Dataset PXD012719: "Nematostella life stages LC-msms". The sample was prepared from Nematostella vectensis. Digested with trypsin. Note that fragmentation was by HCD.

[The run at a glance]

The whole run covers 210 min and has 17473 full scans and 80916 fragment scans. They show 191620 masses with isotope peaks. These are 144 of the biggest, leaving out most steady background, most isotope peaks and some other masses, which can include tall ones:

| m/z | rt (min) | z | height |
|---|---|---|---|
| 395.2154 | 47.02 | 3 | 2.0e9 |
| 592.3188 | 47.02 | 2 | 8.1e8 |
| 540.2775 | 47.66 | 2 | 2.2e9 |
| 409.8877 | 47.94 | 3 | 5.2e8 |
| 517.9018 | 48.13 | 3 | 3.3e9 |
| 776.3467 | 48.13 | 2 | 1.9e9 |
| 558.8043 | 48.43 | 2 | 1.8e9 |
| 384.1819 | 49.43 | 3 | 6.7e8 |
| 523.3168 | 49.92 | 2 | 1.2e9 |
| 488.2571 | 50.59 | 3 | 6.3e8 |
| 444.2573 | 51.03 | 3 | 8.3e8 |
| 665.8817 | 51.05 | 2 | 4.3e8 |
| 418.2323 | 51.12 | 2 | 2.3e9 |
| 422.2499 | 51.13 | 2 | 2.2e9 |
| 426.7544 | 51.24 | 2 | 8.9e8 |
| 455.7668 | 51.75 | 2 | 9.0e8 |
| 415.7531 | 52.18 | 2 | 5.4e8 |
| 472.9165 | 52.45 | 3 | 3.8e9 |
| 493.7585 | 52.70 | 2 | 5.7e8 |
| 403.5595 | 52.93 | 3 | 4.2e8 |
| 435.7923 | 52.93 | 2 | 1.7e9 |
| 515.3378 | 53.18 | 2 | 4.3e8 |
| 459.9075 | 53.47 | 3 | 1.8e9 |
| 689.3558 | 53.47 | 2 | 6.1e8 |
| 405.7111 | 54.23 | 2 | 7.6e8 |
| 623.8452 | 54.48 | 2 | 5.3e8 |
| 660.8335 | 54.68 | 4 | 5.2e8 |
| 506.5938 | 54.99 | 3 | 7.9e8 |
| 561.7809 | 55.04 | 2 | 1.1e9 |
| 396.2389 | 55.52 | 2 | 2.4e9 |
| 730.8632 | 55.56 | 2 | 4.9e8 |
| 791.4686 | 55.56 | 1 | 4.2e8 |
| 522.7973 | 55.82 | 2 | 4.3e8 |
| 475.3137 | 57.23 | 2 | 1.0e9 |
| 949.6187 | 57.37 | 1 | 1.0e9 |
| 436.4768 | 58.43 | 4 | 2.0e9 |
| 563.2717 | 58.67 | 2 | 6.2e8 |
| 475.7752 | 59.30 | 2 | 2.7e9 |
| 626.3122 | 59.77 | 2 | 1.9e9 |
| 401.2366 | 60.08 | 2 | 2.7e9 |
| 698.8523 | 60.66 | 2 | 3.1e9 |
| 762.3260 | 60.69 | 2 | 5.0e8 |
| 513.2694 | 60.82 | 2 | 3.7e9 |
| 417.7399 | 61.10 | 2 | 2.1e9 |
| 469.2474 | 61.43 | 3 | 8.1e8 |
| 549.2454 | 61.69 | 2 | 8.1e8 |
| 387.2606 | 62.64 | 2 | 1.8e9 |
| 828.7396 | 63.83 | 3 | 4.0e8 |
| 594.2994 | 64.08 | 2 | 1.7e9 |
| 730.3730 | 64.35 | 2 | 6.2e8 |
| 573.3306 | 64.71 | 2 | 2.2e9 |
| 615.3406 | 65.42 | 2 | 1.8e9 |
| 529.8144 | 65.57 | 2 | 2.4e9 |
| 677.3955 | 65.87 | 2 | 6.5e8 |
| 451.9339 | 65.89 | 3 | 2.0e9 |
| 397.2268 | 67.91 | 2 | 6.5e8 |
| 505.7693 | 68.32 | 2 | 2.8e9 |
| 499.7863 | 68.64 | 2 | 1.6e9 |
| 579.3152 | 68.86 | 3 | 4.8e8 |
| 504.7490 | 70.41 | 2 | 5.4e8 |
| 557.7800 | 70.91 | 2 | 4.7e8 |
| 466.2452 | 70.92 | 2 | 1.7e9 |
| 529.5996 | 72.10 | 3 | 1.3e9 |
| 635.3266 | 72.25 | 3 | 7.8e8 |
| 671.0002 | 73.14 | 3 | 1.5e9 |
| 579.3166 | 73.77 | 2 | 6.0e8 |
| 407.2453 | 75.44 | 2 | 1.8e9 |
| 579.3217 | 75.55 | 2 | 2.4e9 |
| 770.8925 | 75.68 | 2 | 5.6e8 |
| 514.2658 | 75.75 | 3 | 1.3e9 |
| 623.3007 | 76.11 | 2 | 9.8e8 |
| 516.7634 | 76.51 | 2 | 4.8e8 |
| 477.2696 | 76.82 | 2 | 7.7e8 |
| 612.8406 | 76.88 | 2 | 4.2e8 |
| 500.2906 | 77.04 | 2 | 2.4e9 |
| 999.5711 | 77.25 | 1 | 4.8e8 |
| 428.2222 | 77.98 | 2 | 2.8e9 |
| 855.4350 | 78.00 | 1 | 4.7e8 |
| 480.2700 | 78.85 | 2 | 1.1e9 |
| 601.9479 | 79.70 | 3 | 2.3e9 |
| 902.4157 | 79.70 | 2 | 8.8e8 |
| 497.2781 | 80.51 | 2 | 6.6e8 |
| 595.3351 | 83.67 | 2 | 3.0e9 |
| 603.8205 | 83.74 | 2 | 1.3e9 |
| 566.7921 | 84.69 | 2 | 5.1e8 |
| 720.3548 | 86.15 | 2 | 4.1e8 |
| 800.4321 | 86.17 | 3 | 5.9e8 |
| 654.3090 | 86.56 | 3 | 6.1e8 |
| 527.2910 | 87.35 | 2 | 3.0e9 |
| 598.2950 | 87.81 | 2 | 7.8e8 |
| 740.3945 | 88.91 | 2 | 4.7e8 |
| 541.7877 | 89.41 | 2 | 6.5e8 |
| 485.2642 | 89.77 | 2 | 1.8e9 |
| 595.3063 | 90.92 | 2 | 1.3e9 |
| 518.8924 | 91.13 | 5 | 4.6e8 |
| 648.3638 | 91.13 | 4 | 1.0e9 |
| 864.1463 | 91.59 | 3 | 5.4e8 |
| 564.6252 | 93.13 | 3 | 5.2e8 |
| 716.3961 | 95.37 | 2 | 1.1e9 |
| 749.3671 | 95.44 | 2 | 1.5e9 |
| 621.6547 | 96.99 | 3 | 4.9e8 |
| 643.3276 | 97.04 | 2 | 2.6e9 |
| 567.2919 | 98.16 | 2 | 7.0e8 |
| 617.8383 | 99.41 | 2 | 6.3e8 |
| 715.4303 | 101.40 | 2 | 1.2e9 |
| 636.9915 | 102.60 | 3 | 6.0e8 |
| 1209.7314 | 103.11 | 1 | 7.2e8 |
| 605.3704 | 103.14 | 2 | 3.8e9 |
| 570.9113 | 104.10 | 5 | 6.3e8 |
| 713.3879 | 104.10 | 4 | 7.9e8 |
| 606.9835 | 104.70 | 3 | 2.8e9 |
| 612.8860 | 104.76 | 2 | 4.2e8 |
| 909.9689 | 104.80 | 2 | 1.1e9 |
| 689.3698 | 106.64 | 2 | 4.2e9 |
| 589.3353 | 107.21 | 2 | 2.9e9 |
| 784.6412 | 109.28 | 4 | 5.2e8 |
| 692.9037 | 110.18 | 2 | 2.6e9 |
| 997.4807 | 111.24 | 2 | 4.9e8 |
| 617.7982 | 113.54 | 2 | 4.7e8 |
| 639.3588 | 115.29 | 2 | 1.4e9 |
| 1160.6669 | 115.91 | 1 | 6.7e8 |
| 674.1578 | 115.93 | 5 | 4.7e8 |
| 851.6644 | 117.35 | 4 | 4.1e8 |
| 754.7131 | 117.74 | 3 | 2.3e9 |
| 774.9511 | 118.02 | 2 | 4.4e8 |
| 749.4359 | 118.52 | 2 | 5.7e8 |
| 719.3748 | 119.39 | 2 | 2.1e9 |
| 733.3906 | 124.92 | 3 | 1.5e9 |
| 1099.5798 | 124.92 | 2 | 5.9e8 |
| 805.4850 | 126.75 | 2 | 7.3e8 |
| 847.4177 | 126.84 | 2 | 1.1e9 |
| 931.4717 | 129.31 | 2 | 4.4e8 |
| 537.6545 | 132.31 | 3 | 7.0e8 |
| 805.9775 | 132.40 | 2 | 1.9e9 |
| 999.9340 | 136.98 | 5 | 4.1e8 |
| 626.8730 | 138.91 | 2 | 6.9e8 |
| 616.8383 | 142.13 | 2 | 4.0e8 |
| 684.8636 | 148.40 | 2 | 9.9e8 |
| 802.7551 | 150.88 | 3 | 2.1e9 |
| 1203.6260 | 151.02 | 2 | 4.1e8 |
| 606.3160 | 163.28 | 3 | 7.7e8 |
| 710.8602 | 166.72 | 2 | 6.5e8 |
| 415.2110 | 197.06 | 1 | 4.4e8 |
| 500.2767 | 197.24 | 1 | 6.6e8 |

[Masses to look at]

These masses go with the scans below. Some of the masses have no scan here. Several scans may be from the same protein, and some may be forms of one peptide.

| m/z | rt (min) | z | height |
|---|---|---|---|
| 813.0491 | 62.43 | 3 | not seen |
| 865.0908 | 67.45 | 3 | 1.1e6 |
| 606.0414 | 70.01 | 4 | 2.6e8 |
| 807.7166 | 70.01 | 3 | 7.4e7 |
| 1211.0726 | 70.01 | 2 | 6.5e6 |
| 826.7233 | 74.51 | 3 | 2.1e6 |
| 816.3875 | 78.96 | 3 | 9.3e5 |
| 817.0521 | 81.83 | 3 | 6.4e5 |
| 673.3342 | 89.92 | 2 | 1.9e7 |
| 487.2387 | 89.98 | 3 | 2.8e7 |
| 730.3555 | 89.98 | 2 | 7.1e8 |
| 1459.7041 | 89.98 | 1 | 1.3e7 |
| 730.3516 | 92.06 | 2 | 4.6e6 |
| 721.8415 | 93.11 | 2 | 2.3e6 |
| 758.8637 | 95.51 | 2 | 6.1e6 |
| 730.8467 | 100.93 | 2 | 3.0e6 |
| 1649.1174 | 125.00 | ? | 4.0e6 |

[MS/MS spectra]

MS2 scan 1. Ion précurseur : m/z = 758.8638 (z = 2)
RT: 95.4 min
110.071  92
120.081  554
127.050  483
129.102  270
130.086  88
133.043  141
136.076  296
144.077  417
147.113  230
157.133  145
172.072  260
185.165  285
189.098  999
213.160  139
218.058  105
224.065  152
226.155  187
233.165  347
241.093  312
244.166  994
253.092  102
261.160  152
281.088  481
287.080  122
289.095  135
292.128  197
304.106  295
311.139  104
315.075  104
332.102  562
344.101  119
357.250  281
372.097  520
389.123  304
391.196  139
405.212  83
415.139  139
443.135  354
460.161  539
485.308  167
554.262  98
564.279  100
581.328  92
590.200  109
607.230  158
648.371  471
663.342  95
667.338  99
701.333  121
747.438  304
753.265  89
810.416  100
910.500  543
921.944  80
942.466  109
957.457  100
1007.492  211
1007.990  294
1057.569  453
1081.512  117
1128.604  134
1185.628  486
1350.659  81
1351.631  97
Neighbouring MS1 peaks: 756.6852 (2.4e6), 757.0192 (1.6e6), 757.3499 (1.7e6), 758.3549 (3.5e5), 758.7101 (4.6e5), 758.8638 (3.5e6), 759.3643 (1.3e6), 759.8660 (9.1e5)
Sequences that fit: {"[Carbamidomethyl]-NC[Carbamidomethyl]GAFYVYQLPK": "65%"}
Peak annotations:
147.11  y1
244.17  y2
357.25  y3
485.31  y4
648.37  y5
747.44  y6
910.50  y7
1057.57  y8
1128.60  y9
1185.63  y10
172.07  b1
332.10  b2
389.12  b3
460.16  b4
607.23  b5
129.10  y1-H2O
130.09  y1-NH3
226.16  y2-H2O
315.08  b2-NH3
372.10  b3-NH3
443.14  b4-NH3
590.20  b5-NH3
753.27  b6-NH3
144.08  a1
304.11  a2
218.06  int(C[Carbamidomethyl]G)
289.10  int(C[Carbamidomethyl]GA)
292.13  int(YQ)
311.14  int(FY)
391.20  int(VYQ)
405.21  int(YQL)
554.26  int(YVYQ)
120.08  imm. F
133.04  imm. C(cam)
136.08  imm. Y

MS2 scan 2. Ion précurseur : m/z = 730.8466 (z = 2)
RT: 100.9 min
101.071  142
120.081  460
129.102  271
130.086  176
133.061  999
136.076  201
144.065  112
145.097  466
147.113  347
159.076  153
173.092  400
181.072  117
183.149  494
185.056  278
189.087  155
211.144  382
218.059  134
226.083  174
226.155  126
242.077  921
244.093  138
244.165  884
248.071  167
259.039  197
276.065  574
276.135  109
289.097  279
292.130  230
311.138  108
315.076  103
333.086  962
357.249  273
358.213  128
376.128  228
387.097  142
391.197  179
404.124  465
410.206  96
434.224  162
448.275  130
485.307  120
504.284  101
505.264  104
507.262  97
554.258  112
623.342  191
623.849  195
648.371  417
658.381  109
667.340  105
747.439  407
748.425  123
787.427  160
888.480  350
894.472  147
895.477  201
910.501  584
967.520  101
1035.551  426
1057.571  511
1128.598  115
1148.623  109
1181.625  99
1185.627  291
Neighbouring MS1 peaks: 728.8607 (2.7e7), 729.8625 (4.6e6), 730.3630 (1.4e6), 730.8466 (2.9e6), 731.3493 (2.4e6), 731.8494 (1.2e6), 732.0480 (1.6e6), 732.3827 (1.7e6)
Sequences that fit: {"N[Deamidated]C[Carbamidomethyl]GAFYVYQLPK": "99%"}
Peak annotations:
147.11  y1
244.17  y2
357.25  y3
485.31  y4
648.37  y5
747.44  y6
910.50  y7
1057.57  y8
1128.60  y9
1185.63  y10
276.07  b2
333.09  b3
404.12  b4
129.10  y1-H2O
130.09  y1-NH3
226.16  y2-H2O
259.04  b2-NH3
315.08  b3-H2O
387.10  b4-NH3
248.07  a2
376.13  a4
183.15  int(LP-CO)
211.14  int(LP)
218.06  int(C[Carbamidomethyl]G)
276.14  int(GAF)
289.10  int(C[Carbamidomethyl]GA)
292.13  int(YQ)
311.14  int(FY)
391.20  int(VYQ)
410.21  int(FYV)
504.28  int(VYQL)
554.26  int(YVYQ)
101.07  imm. Q
120.08  imm. F
136.08  imm. Y

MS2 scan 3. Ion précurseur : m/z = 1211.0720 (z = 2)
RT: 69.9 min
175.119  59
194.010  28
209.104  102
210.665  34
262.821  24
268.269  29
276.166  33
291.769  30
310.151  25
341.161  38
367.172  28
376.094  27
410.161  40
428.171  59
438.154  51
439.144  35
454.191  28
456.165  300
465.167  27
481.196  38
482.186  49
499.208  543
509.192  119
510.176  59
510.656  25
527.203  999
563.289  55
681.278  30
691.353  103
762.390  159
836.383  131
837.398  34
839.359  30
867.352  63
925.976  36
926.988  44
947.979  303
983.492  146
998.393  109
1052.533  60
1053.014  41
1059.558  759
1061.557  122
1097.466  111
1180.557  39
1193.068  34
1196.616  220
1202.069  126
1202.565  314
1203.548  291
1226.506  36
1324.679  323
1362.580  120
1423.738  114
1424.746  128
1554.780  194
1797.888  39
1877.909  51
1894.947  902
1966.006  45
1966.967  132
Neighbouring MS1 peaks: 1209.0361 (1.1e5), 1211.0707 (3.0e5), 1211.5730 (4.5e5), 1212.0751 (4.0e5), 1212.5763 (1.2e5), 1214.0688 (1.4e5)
Sequences that fit: {"C[Carbamidomethyl]GTHAPGWMVGAHPTVAQGMVTR": "99%"}
Peak annotations:
175.12  y1
276.17  y2
563.29  y5
691.35  y6
762.39  y7
1059.56  y10
1196.62  y11
1324.68  y13
1423.74  y14
1554.78  y15
1797.89  y17
1894.95  y18
947.98  y18(2+)
983.49  y19(2+)
456.17  b4
527.20  b5
681.28  b7
867.35  b8
998.39  b9
1097.47  b10
1362.58  b13
1877.91  y18-NH3
438.15  b4-H2O
509.19  b5-H2O
428.17  a4
499.21  a5
839.36  a8
1202.07  precursor-H2O(2+)
1202.57  precursor-NH3(2+)
209.10  int(HA)
310.15  int(THA)
341.16  int(PGW)
367.17  int(GTHA)
1424.75  y14 M+1

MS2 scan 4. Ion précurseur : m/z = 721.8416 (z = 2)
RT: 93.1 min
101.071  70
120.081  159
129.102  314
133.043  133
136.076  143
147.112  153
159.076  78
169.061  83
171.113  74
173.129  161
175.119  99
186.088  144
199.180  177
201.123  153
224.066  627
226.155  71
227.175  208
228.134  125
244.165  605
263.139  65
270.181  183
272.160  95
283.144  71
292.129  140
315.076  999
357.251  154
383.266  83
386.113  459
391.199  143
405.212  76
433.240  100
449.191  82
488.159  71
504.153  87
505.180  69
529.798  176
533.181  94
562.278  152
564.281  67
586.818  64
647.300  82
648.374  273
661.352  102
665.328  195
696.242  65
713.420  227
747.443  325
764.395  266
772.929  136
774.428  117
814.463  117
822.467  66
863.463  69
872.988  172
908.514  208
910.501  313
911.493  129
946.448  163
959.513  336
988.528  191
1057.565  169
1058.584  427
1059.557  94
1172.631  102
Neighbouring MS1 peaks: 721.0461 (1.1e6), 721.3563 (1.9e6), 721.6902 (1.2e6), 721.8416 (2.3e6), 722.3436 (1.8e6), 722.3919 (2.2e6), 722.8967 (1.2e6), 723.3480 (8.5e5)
Compared with scan 2, the neutral mass is about 18.01 Da lighter. Recurring here: scan 2's y1, y2, y3, y5, y6, y7 and y8. Shifted by that mass: scan 2's b3 to 315.08, b4 to 386.11.
Sequences that fit: {"N[Ammonia-loss]C[Carbamidomethyl]GAFYVYQLPK": "70%"}
Peak annotations:
147.11  y1
244.17  y2
357.25  y3
648.37  y5
747.44  y6
910.50  y7
1057.57  y8
315.08  b3
386.11  b4
533.18  b5
696.24  b6
129.10  y1-H2O
226.16  y2-H2O
391.20  int(VYQ)
405.21  int(YQL)
101.07  imm. Q
120.08  imm. F
133.04  imm. C(cam)
136.08  imm. Y

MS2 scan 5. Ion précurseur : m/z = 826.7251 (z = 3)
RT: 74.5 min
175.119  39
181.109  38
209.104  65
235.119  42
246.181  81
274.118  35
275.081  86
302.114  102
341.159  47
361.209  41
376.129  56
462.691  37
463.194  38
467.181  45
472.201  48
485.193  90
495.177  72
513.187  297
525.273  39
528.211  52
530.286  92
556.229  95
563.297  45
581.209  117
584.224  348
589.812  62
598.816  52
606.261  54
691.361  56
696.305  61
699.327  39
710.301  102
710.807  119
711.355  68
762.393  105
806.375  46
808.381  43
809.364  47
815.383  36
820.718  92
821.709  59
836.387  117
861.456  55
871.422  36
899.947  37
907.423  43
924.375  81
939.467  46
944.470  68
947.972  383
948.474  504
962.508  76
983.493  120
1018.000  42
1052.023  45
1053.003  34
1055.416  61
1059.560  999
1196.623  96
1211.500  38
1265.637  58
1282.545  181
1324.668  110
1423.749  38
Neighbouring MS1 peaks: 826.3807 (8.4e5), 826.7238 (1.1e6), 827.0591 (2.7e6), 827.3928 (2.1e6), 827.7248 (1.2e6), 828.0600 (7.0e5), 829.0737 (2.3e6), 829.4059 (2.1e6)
Compared with scan 3, this peptide measures about 57.02 Da heavier. The peaks in common include that scan's y6, y7, y10, y11, y13, y14, y18(2+) and y19(2+). Shifted by that mass: scan 3's b4 to 513.19, b5 to 584.22, b8 to 924.38, b9 to 1055.42.
Sequences that fit: {"[Carbamidomethyl]-C[Carbamidomethyl]GTHAPGWMVGAHPTVAQGMVTR": "65%"}
Peak annotations:
175.12  y1
563.30  y5
691.36  y6
762.39  y7
861.46  y8
962.51  y9
1059.56  y10
530.29  y10(2+)
1196.62  y11
598.82  y11(2+)
1324.67  y13
1423.75  y14
947.97  y18(2+)
983.49  y19(2+)
1052.02  y20(2+)
275.08  b2
376.13  b3
513.19  b4
584.22  b5
924.38  b8
462.69  b8(2+)
1055.42  b9
528.21  b9(2+)
1211.50  b11
606.26  b11(2+)
1282.55  b12
710.30  b13(2+)
809.36  b15(2+)
589.81  y11-H2O(2+)
939.47  y18-NH3(2+)
495.18  b4-H2O
485.19  a4
556.23  a5
820.72  precursor-H2O(3+)
181.11  int(HA-CO)
209.10  int(HA)
235.12  int(HP)
341.16  int(PGW)
472.20  int(PGWM)
463.19  b8(2+) M+1
710.81  b13(2+) M+1
948.47  y18(2+) M+1

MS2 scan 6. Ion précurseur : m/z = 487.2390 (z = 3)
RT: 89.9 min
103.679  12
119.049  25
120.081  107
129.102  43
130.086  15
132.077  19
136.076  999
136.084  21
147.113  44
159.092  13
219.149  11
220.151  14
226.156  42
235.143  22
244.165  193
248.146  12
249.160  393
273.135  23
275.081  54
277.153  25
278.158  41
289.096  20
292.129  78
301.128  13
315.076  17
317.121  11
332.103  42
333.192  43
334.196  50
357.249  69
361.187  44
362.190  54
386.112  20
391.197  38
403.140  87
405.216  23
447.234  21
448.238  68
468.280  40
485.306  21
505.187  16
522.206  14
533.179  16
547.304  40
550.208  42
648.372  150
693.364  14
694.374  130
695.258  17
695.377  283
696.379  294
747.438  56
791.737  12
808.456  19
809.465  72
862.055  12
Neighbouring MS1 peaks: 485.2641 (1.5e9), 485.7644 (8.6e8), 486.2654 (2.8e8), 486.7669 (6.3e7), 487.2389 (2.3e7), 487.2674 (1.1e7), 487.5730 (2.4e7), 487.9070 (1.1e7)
Compared with scan 2, the neutral mass is about 0.98 Da lighter. Recurring here: scan 2's y1, y2, y3, y4, y5 and y6. Moved by the same mass: that scan's b2 to 275.08, b3 to 332.10, b4 to 403.14.
Sequences that fit: {"NC[Carbamidomethyl]GAFYVYQLPK": "99%"}
Peak annotations:
147.11  y1
244.17  y2
357.25  y3
485.31  y4
648.37  y5
747.44  y6
275.08  b2
332.10  b3
403.14  b4
550.21  b5
129.10  y1-H2O
130.09  y1-NH3
226.16  y2-H2O
468.28  y4-NH3
315.08  b3-NH3
386.11  b4-NH3
533.18  b5-NH3
695.26  b6-H2O
289.10  int(C[Carbamidomethyl]GA)
292.13  int(YQ)
391.20  int(VYQ)
405.22  int(YQL)
120.08  imm. F
136.08  imm. Y

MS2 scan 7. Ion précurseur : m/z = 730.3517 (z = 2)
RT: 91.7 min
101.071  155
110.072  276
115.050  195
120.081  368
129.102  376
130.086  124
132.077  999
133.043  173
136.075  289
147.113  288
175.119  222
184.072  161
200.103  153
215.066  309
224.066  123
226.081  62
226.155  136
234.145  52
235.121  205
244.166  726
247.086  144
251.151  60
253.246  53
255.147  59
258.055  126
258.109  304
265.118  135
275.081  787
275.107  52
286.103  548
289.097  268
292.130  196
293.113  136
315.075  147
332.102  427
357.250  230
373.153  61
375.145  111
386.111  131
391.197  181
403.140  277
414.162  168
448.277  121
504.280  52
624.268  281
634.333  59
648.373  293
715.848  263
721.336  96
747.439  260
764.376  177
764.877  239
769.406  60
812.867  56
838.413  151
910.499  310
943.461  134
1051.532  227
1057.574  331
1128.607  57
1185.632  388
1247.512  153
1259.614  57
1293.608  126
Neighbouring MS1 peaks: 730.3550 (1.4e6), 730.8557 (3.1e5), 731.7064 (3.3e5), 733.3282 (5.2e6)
Same neutral mass as scan 6, in a different charge state, but 2 min later. Recurring here: scan 6's b2, b3, b4, y1, y2, y3, y5 and y6.
Sequences that fit: {"NC[Carbamidomethyl]GAFYVYQLPK": "90%"}
Peak annotations:
147.11  y1
244.17  y2
357.25  y3
648.37  y5
747.44  y6
910.50  y7
1057.57  y8
1128.61  y9
1185.63  y10
275.08  b2
332.10  b3
403.14  b4
129.10  y1-H2O
130.09  y1-NH3
226.16  y2-H2O
258.06  b2-NH3
315.08  b3-NH3
386.11  b4-NH3
247.09  a2
375.15  a4
289.10  int(C[Carbamidomethyl]GA)
292.13  int(YQ)
391.20  int(VYQ)
504.28  int(VYQL)
101.07  imm. Q
120.08  imm. F
133.04  imm. C(cam)
136.08  imm. Y

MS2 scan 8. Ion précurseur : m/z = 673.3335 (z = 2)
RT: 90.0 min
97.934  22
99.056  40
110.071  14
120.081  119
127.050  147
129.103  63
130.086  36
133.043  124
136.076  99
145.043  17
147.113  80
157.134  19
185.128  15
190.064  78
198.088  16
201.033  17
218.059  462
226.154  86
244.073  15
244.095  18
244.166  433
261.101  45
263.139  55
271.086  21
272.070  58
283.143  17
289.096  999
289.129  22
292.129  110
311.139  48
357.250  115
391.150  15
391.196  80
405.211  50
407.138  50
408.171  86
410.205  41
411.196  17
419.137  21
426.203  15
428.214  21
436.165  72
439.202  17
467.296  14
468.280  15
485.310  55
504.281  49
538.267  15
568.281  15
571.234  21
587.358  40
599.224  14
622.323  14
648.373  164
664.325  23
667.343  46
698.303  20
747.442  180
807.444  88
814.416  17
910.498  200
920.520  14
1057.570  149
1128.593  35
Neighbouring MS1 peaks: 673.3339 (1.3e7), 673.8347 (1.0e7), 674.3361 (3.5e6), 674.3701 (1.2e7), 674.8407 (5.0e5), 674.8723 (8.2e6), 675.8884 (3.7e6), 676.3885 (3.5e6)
Against scan 7, this peptide measures about 114.04 Da lighter. Shared peaks include that scan's y1, y2, y3, y5, y6, y7 and y8. Shifted by that mass: that scan's b3 to 218.06 (b2 here), b4 to 289.10 (b3 here).
Sequences that fit: {"C[Carbamidomethyl]GAFYVYQLPK": "99%"}
Peak annotations:
147.11  y1
244.17  y2
357.25  y3
485.31  y4
648.37  y5
747.44  y6
910.50  y7
1057.57  y8
218.06  b2
289.10  b3
436.17  b4
599.22  b5
698.30  b6
129.10  y1-H2O
130.09  y1-NH3
226.15  y2-H2O
467.30  y4-H2O
468.28  y4-NH3
271.09  b3-H2O
133.04  a1
190.06  a2
261.10  a3
408.17  a4
571.23  a5
664.33  precursor-H2O(2+)
263.14  int(YV)
283.14  int(FY-CO)
292.13  int(YQ)
311.14  int(FY)
391.20  int(VYQ)
405.21  int(YQL)
410.21  int(FYV)
426.20  int(YVY)
504.28  int(VYQL)
120.08  imm. F
136.08  imm. Y

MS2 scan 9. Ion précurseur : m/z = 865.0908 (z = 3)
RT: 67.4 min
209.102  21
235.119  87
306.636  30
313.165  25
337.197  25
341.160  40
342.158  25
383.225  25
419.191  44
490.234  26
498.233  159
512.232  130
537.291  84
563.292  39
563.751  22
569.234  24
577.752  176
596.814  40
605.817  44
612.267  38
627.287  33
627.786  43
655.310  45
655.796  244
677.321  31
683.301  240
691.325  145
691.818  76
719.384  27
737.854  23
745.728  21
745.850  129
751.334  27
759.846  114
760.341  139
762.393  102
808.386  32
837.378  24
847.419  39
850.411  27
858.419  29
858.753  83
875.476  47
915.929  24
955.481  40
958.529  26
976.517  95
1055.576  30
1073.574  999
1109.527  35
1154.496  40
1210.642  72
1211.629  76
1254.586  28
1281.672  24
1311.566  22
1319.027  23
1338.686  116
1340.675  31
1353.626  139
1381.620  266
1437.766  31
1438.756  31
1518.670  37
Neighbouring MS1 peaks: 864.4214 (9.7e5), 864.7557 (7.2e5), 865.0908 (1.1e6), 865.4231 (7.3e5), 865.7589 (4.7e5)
Sequences that fit: {"RC[Carbamidomethyl]GTHAPGWMVGAHPTVAQGM[Oxidation]VTR": "50%", "RC[Carbamidomethyl]GTHAPGWMVGAHP[Oxidation]TVAQGMVTR": "40%"}
Same sequence; the site is what is uncertain.
Peak annotations for the first candidate:
1340.68  y13
612.27  b5
306.64  b5(2+)
683.30  b6
342.16  b6(2+)
837.38  b8
419.19  b8(2+)
512.23  b9(2+)
1154.50  b10
577.75  b10(2+)
627.29  b11(2+)
655.80  b12(2+)
1381.62  b13
1518.67  b14
759.85  b14(2+)
569.23  b10-NH3(2+)
751.33  b14-NH3(2+)
655.31  a6
1353.63  a13
341.16  int(PGW)
627.79  b11(2+) M+1
760.34  b14(2+) M+1

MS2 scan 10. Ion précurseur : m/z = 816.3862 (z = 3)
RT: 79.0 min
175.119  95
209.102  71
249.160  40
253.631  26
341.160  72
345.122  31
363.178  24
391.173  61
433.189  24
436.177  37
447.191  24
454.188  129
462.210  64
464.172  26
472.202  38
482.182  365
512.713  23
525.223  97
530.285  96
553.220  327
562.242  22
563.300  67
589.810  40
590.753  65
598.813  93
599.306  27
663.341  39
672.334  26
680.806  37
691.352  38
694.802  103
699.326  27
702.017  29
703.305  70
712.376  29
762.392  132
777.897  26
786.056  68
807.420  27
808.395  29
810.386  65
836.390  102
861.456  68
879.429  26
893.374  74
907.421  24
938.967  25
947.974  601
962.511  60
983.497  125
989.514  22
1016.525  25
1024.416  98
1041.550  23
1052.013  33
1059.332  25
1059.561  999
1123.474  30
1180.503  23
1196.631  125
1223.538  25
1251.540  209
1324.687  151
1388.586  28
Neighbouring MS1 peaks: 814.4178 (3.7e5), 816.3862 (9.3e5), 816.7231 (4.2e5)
Against scan 3, the neutral mass is about 26.01 Da heavier. The peaks in common include scan 3's y5, y6, y7, y10, y11, y13, y18(2+) and y19(2+). Moved by the same mass: that scan's b4 to 482.18, b5 to 553.22, b8 to 893.37, b9 to 1024.42, b10 to 1123.47.
Sequences that fit: {"[Delta:H(2)C(2)]-C[Carbamidomethyl]GTHAPGWMVGAHPTVAQGMVTR": "75%"}
Peak annotations:
175.12  y1
563.30  y5
691.35  y6
762.39  y7
861.46  y8
962.51  y9
1059.56  y10
530.29  y10(2+)
1196.63  y11
598.81  y11(2+)
1324.69  y13
712.38  y14(2+)
777.90  y15(2+)
947.97  y18(2+)
983.50  y19(2+)
1052.01  y20(2+)
345.12  b3
482.18  b4
553.22  b5
893.37  b8
447.19  b8(2+)
1024.42  b9
512.71  b9(2+)
1123.47  b10
562.24  b10(2+)
1180.50  b11
590.75  b11(2+)
1251.54  b12
1388.59  b13
694.80  b13(2+)
1041.55  y10-H2O
589.81  y11-H2O(2+)
938.97  y18-H2O(2+)
464.17  b4-H2O
454.19  a4
525.22  a5
1223.54  a12
810.39  precursor-H2O(3+)
209.10  int(HA)
341.16  int(PGW)
363.18  int(HAPG)
472.20  int(PGWM)

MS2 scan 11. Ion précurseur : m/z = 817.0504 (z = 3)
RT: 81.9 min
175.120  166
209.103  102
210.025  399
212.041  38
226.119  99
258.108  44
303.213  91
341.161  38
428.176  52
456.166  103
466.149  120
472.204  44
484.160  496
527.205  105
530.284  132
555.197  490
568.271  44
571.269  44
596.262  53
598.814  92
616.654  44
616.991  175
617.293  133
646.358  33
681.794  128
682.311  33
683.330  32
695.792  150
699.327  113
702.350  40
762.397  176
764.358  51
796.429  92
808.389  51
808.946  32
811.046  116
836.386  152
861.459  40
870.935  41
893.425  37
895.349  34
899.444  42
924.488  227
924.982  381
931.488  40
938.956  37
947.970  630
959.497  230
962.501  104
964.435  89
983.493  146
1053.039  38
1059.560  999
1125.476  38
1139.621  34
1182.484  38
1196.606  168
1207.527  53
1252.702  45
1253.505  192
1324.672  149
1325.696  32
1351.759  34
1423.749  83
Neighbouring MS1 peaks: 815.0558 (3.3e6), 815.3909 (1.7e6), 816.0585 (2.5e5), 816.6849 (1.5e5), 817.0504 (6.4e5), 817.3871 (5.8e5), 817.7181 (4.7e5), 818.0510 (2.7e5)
Compared with scan 3, the neutral mass is about 28.00 Da heavier. The peaks in common include that scan's y1, y7, y10, y11, y13, y14, y18(2+) and y19(2+). Moved by the same mass: scan 3's b4 to 484.16, b5 to 555.20, b8 to 895.35.
Sequences that fit: {"[Formyl]-C[Carbamidomethyl]GTHAPGWMVGAHPTVAQGMVTR": "75%", "C[Carbamidomethyl]GT[Formyl]HAPGWMVGAHPTVAQGMVTR": "10%"}
Same sequence; the site is what is uncertain.
Peak annotations for the first candidate:
175.12  y1
762.40  y7
861.46  y8
962.50  y9
1059.56  y10
530.28  y10(2+)
1196.61  y11
598.81  y11(2+)
1324.67  y13
1423.75  y14
870.94  y16(2+)
899.44  y17(2+)
947.97  y18(2+)
983.49  y19(2+)
484.16  b4
555.20  b5
895.35  b8
1182.48  b11
1253.51  b12
695.79  b13(2+)
938.96  y18-H2O(2+)
466.15  b4-H2O
456.17  a4
527.21  a5
811.05  precursor-H2O(3+)
209.10  int(HA)
226.12  int(APG)
341.16  int(PGW)
571.27  int(PGWMV)

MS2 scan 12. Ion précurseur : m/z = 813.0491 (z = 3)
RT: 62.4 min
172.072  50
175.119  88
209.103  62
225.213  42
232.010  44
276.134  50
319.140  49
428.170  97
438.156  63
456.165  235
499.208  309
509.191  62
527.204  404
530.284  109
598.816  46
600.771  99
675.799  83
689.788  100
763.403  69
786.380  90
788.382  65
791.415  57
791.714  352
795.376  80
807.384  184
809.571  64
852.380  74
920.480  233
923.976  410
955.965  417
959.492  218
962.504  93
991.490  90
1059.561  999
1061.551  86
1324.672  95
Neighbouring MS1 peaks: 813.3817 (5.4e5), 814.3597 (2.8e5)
Relative to scan 3, the neutral mass is about 16.00 Da heavier. Shared peaks include scan 3's b4, b5, y1, y10 and y13. Shifted by that mass, divided by the ion's charge: that scan's y18(2+) to 955.97, y19(2+) to 991.49.
Sequences that fit: {"C[Carbamidomethyl]GTHAPGWM[Oxidation]VGAHPTVAQGMVTR": "85%"}
Peak annotations:
175.12  y1
962.50  y9
1059.56  y10
530.28  y10(2+)
598.82  y11(2+)
1324.67  y13
955.97  y18(2+)
991.49  y19(2+)
456.17  b4
527.20  b5
689.79  b13(2+)
923.98  y18-CH4SO(2+)
959.49  y19-CH4SO(2+)
438.16  b4-H2O
509.19  b5-H2O
428.17  a4
499.21  a5
791.71  precursor-CH4SO(3+)
807.38  precursor-NH3(3+)
209.10  int(HA)

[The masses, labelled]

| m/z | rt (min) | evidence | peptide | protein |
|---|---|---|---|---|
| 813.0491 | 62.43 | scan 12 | C[Carbamidomethyl]GTHAPGWM[Oxidation]VGAHPTVAQGMVTR | UMOD/GP2/OIT3-like D8C domain-containing protein (A7RPI2) |
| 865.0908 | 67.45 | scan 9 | RC[Carbamidomethyl]GTHAPGWMVGAHPTVAQGM[Oxidation]VTR (site uncertain) | UMOD/GP2/OIT3-like D8C domain-containing protein (A7RPI2) |
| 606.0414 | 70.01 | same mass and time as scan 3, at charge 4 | C[Carbamidomethyl]GTHAPGWMVGAHPTVAQGMVTR | UMOD/GP2/OIT3-like D8C domain-containing protein (A7RPI2) |
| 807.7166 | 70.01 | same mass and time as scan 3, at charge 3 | C[Carbamidomethyl]GTHAPGWMVGAHPTVAQGMVTR | UMOD/GP2/OIT3-like D8C domain-containing protein (A7RPI2) |
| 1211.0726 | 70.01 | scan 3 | C[Carbamidomethyl]GTHAPGWMVGAHPTVAQGMVTR | UMOD/GP2/OIT3-like D8C domain-containing protein (A7RPI2) |
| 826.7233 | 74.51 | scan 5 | [Carbamidomethyl]-C[Carbamidomethyl]GTHAPGWMVGAHPTVAQGMVTR (uncertain) | UMOD/GP2/OIT3-like D8C domain-containing protein (A7RPI2), if the peptide is right |
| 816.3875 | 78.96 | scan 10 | [Delta:H(2)C(2)]-C[Carbamidomethyl]GTHAPGWMVGAHPTVAQGMVTR (uncertain) | UMOD/GP2/OIT3-like D8C domain-containing protein (A7RPI2), if the peptide is right |
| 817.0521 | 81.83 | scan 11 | [Formyl]-C[Carbamidomethyl]GTHAPGWMVGAHPTVAQGMVTR (site uncertain) | UMOD/GP2/OIT3-like D8C domain-containing protein (A7RPI2) |
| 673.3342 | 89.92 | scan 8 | C[Carbamidomethyl]GAFYVYQLPK | UMOD/GP2/OIT3-like D8C domain-containing protein (A7RPI2) |
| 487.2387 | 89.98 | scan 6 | NC[Carbamidomethyl]GAFYVYQLPK | UMOD/GP2/OIT3-like D8C domain-containing protein (A7RPI2) |
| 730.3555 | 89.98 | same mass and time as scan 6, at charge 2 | NC[Carbamidomethyl]GAFYVYQLPK | UMOD/GP2/OIT3-like D8C domain-containing protein (A7RPI2) |
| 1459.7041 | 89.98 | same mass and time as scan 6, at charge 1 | NC[Carbamidomethyl]GAFYVYQLPK | UMOD/GP2/OIT3-like D8C domain-containing protein (A7RPI2) |
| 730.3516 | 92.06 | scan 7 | NC[Carbamidomethyl]GAFYVYQLPK | UMOD/GP2/OIT3-like D8C domain-containing protein (A7RPI2) |
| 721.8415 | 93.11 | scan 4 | N[Ammonia-loss]C[Carbamidomethyl]GAFYVYQLPK (uncertain) | UMOD/GP2/OIT3-like D8C domain-containing protein (A7RPI2), if the peptide is right |
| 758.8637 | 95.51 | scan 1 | [Carbamidomethyl]-NC[Carbamidomethyl]GAFYVYQLPK (uncertain) | UMOD/GP2/OIT3-like D8C domain-containing protein (A7RPI2), if the peptide is right |
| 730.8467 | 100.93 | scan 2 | N[Deamidated]C[Carbamidomethyl]GAFYVYQLPK | UMOD/GP2/OIT3-like D8C domain-containing protein (A7RPI2) |
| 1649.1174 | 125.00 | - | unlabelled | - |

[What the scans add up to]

- Scans 2, 3, 6, 7, 8, 9, 11 and 12: 4 peptides of UMOD/GP2/OIT3-like D8C domain-containing protein (NEMVEDRAFT_v1g200164, A7RPI2). These scans cover residues 182-205 and 226-237 of its 507 residues. Scans 1, 4, 5 and 10 may belong here too.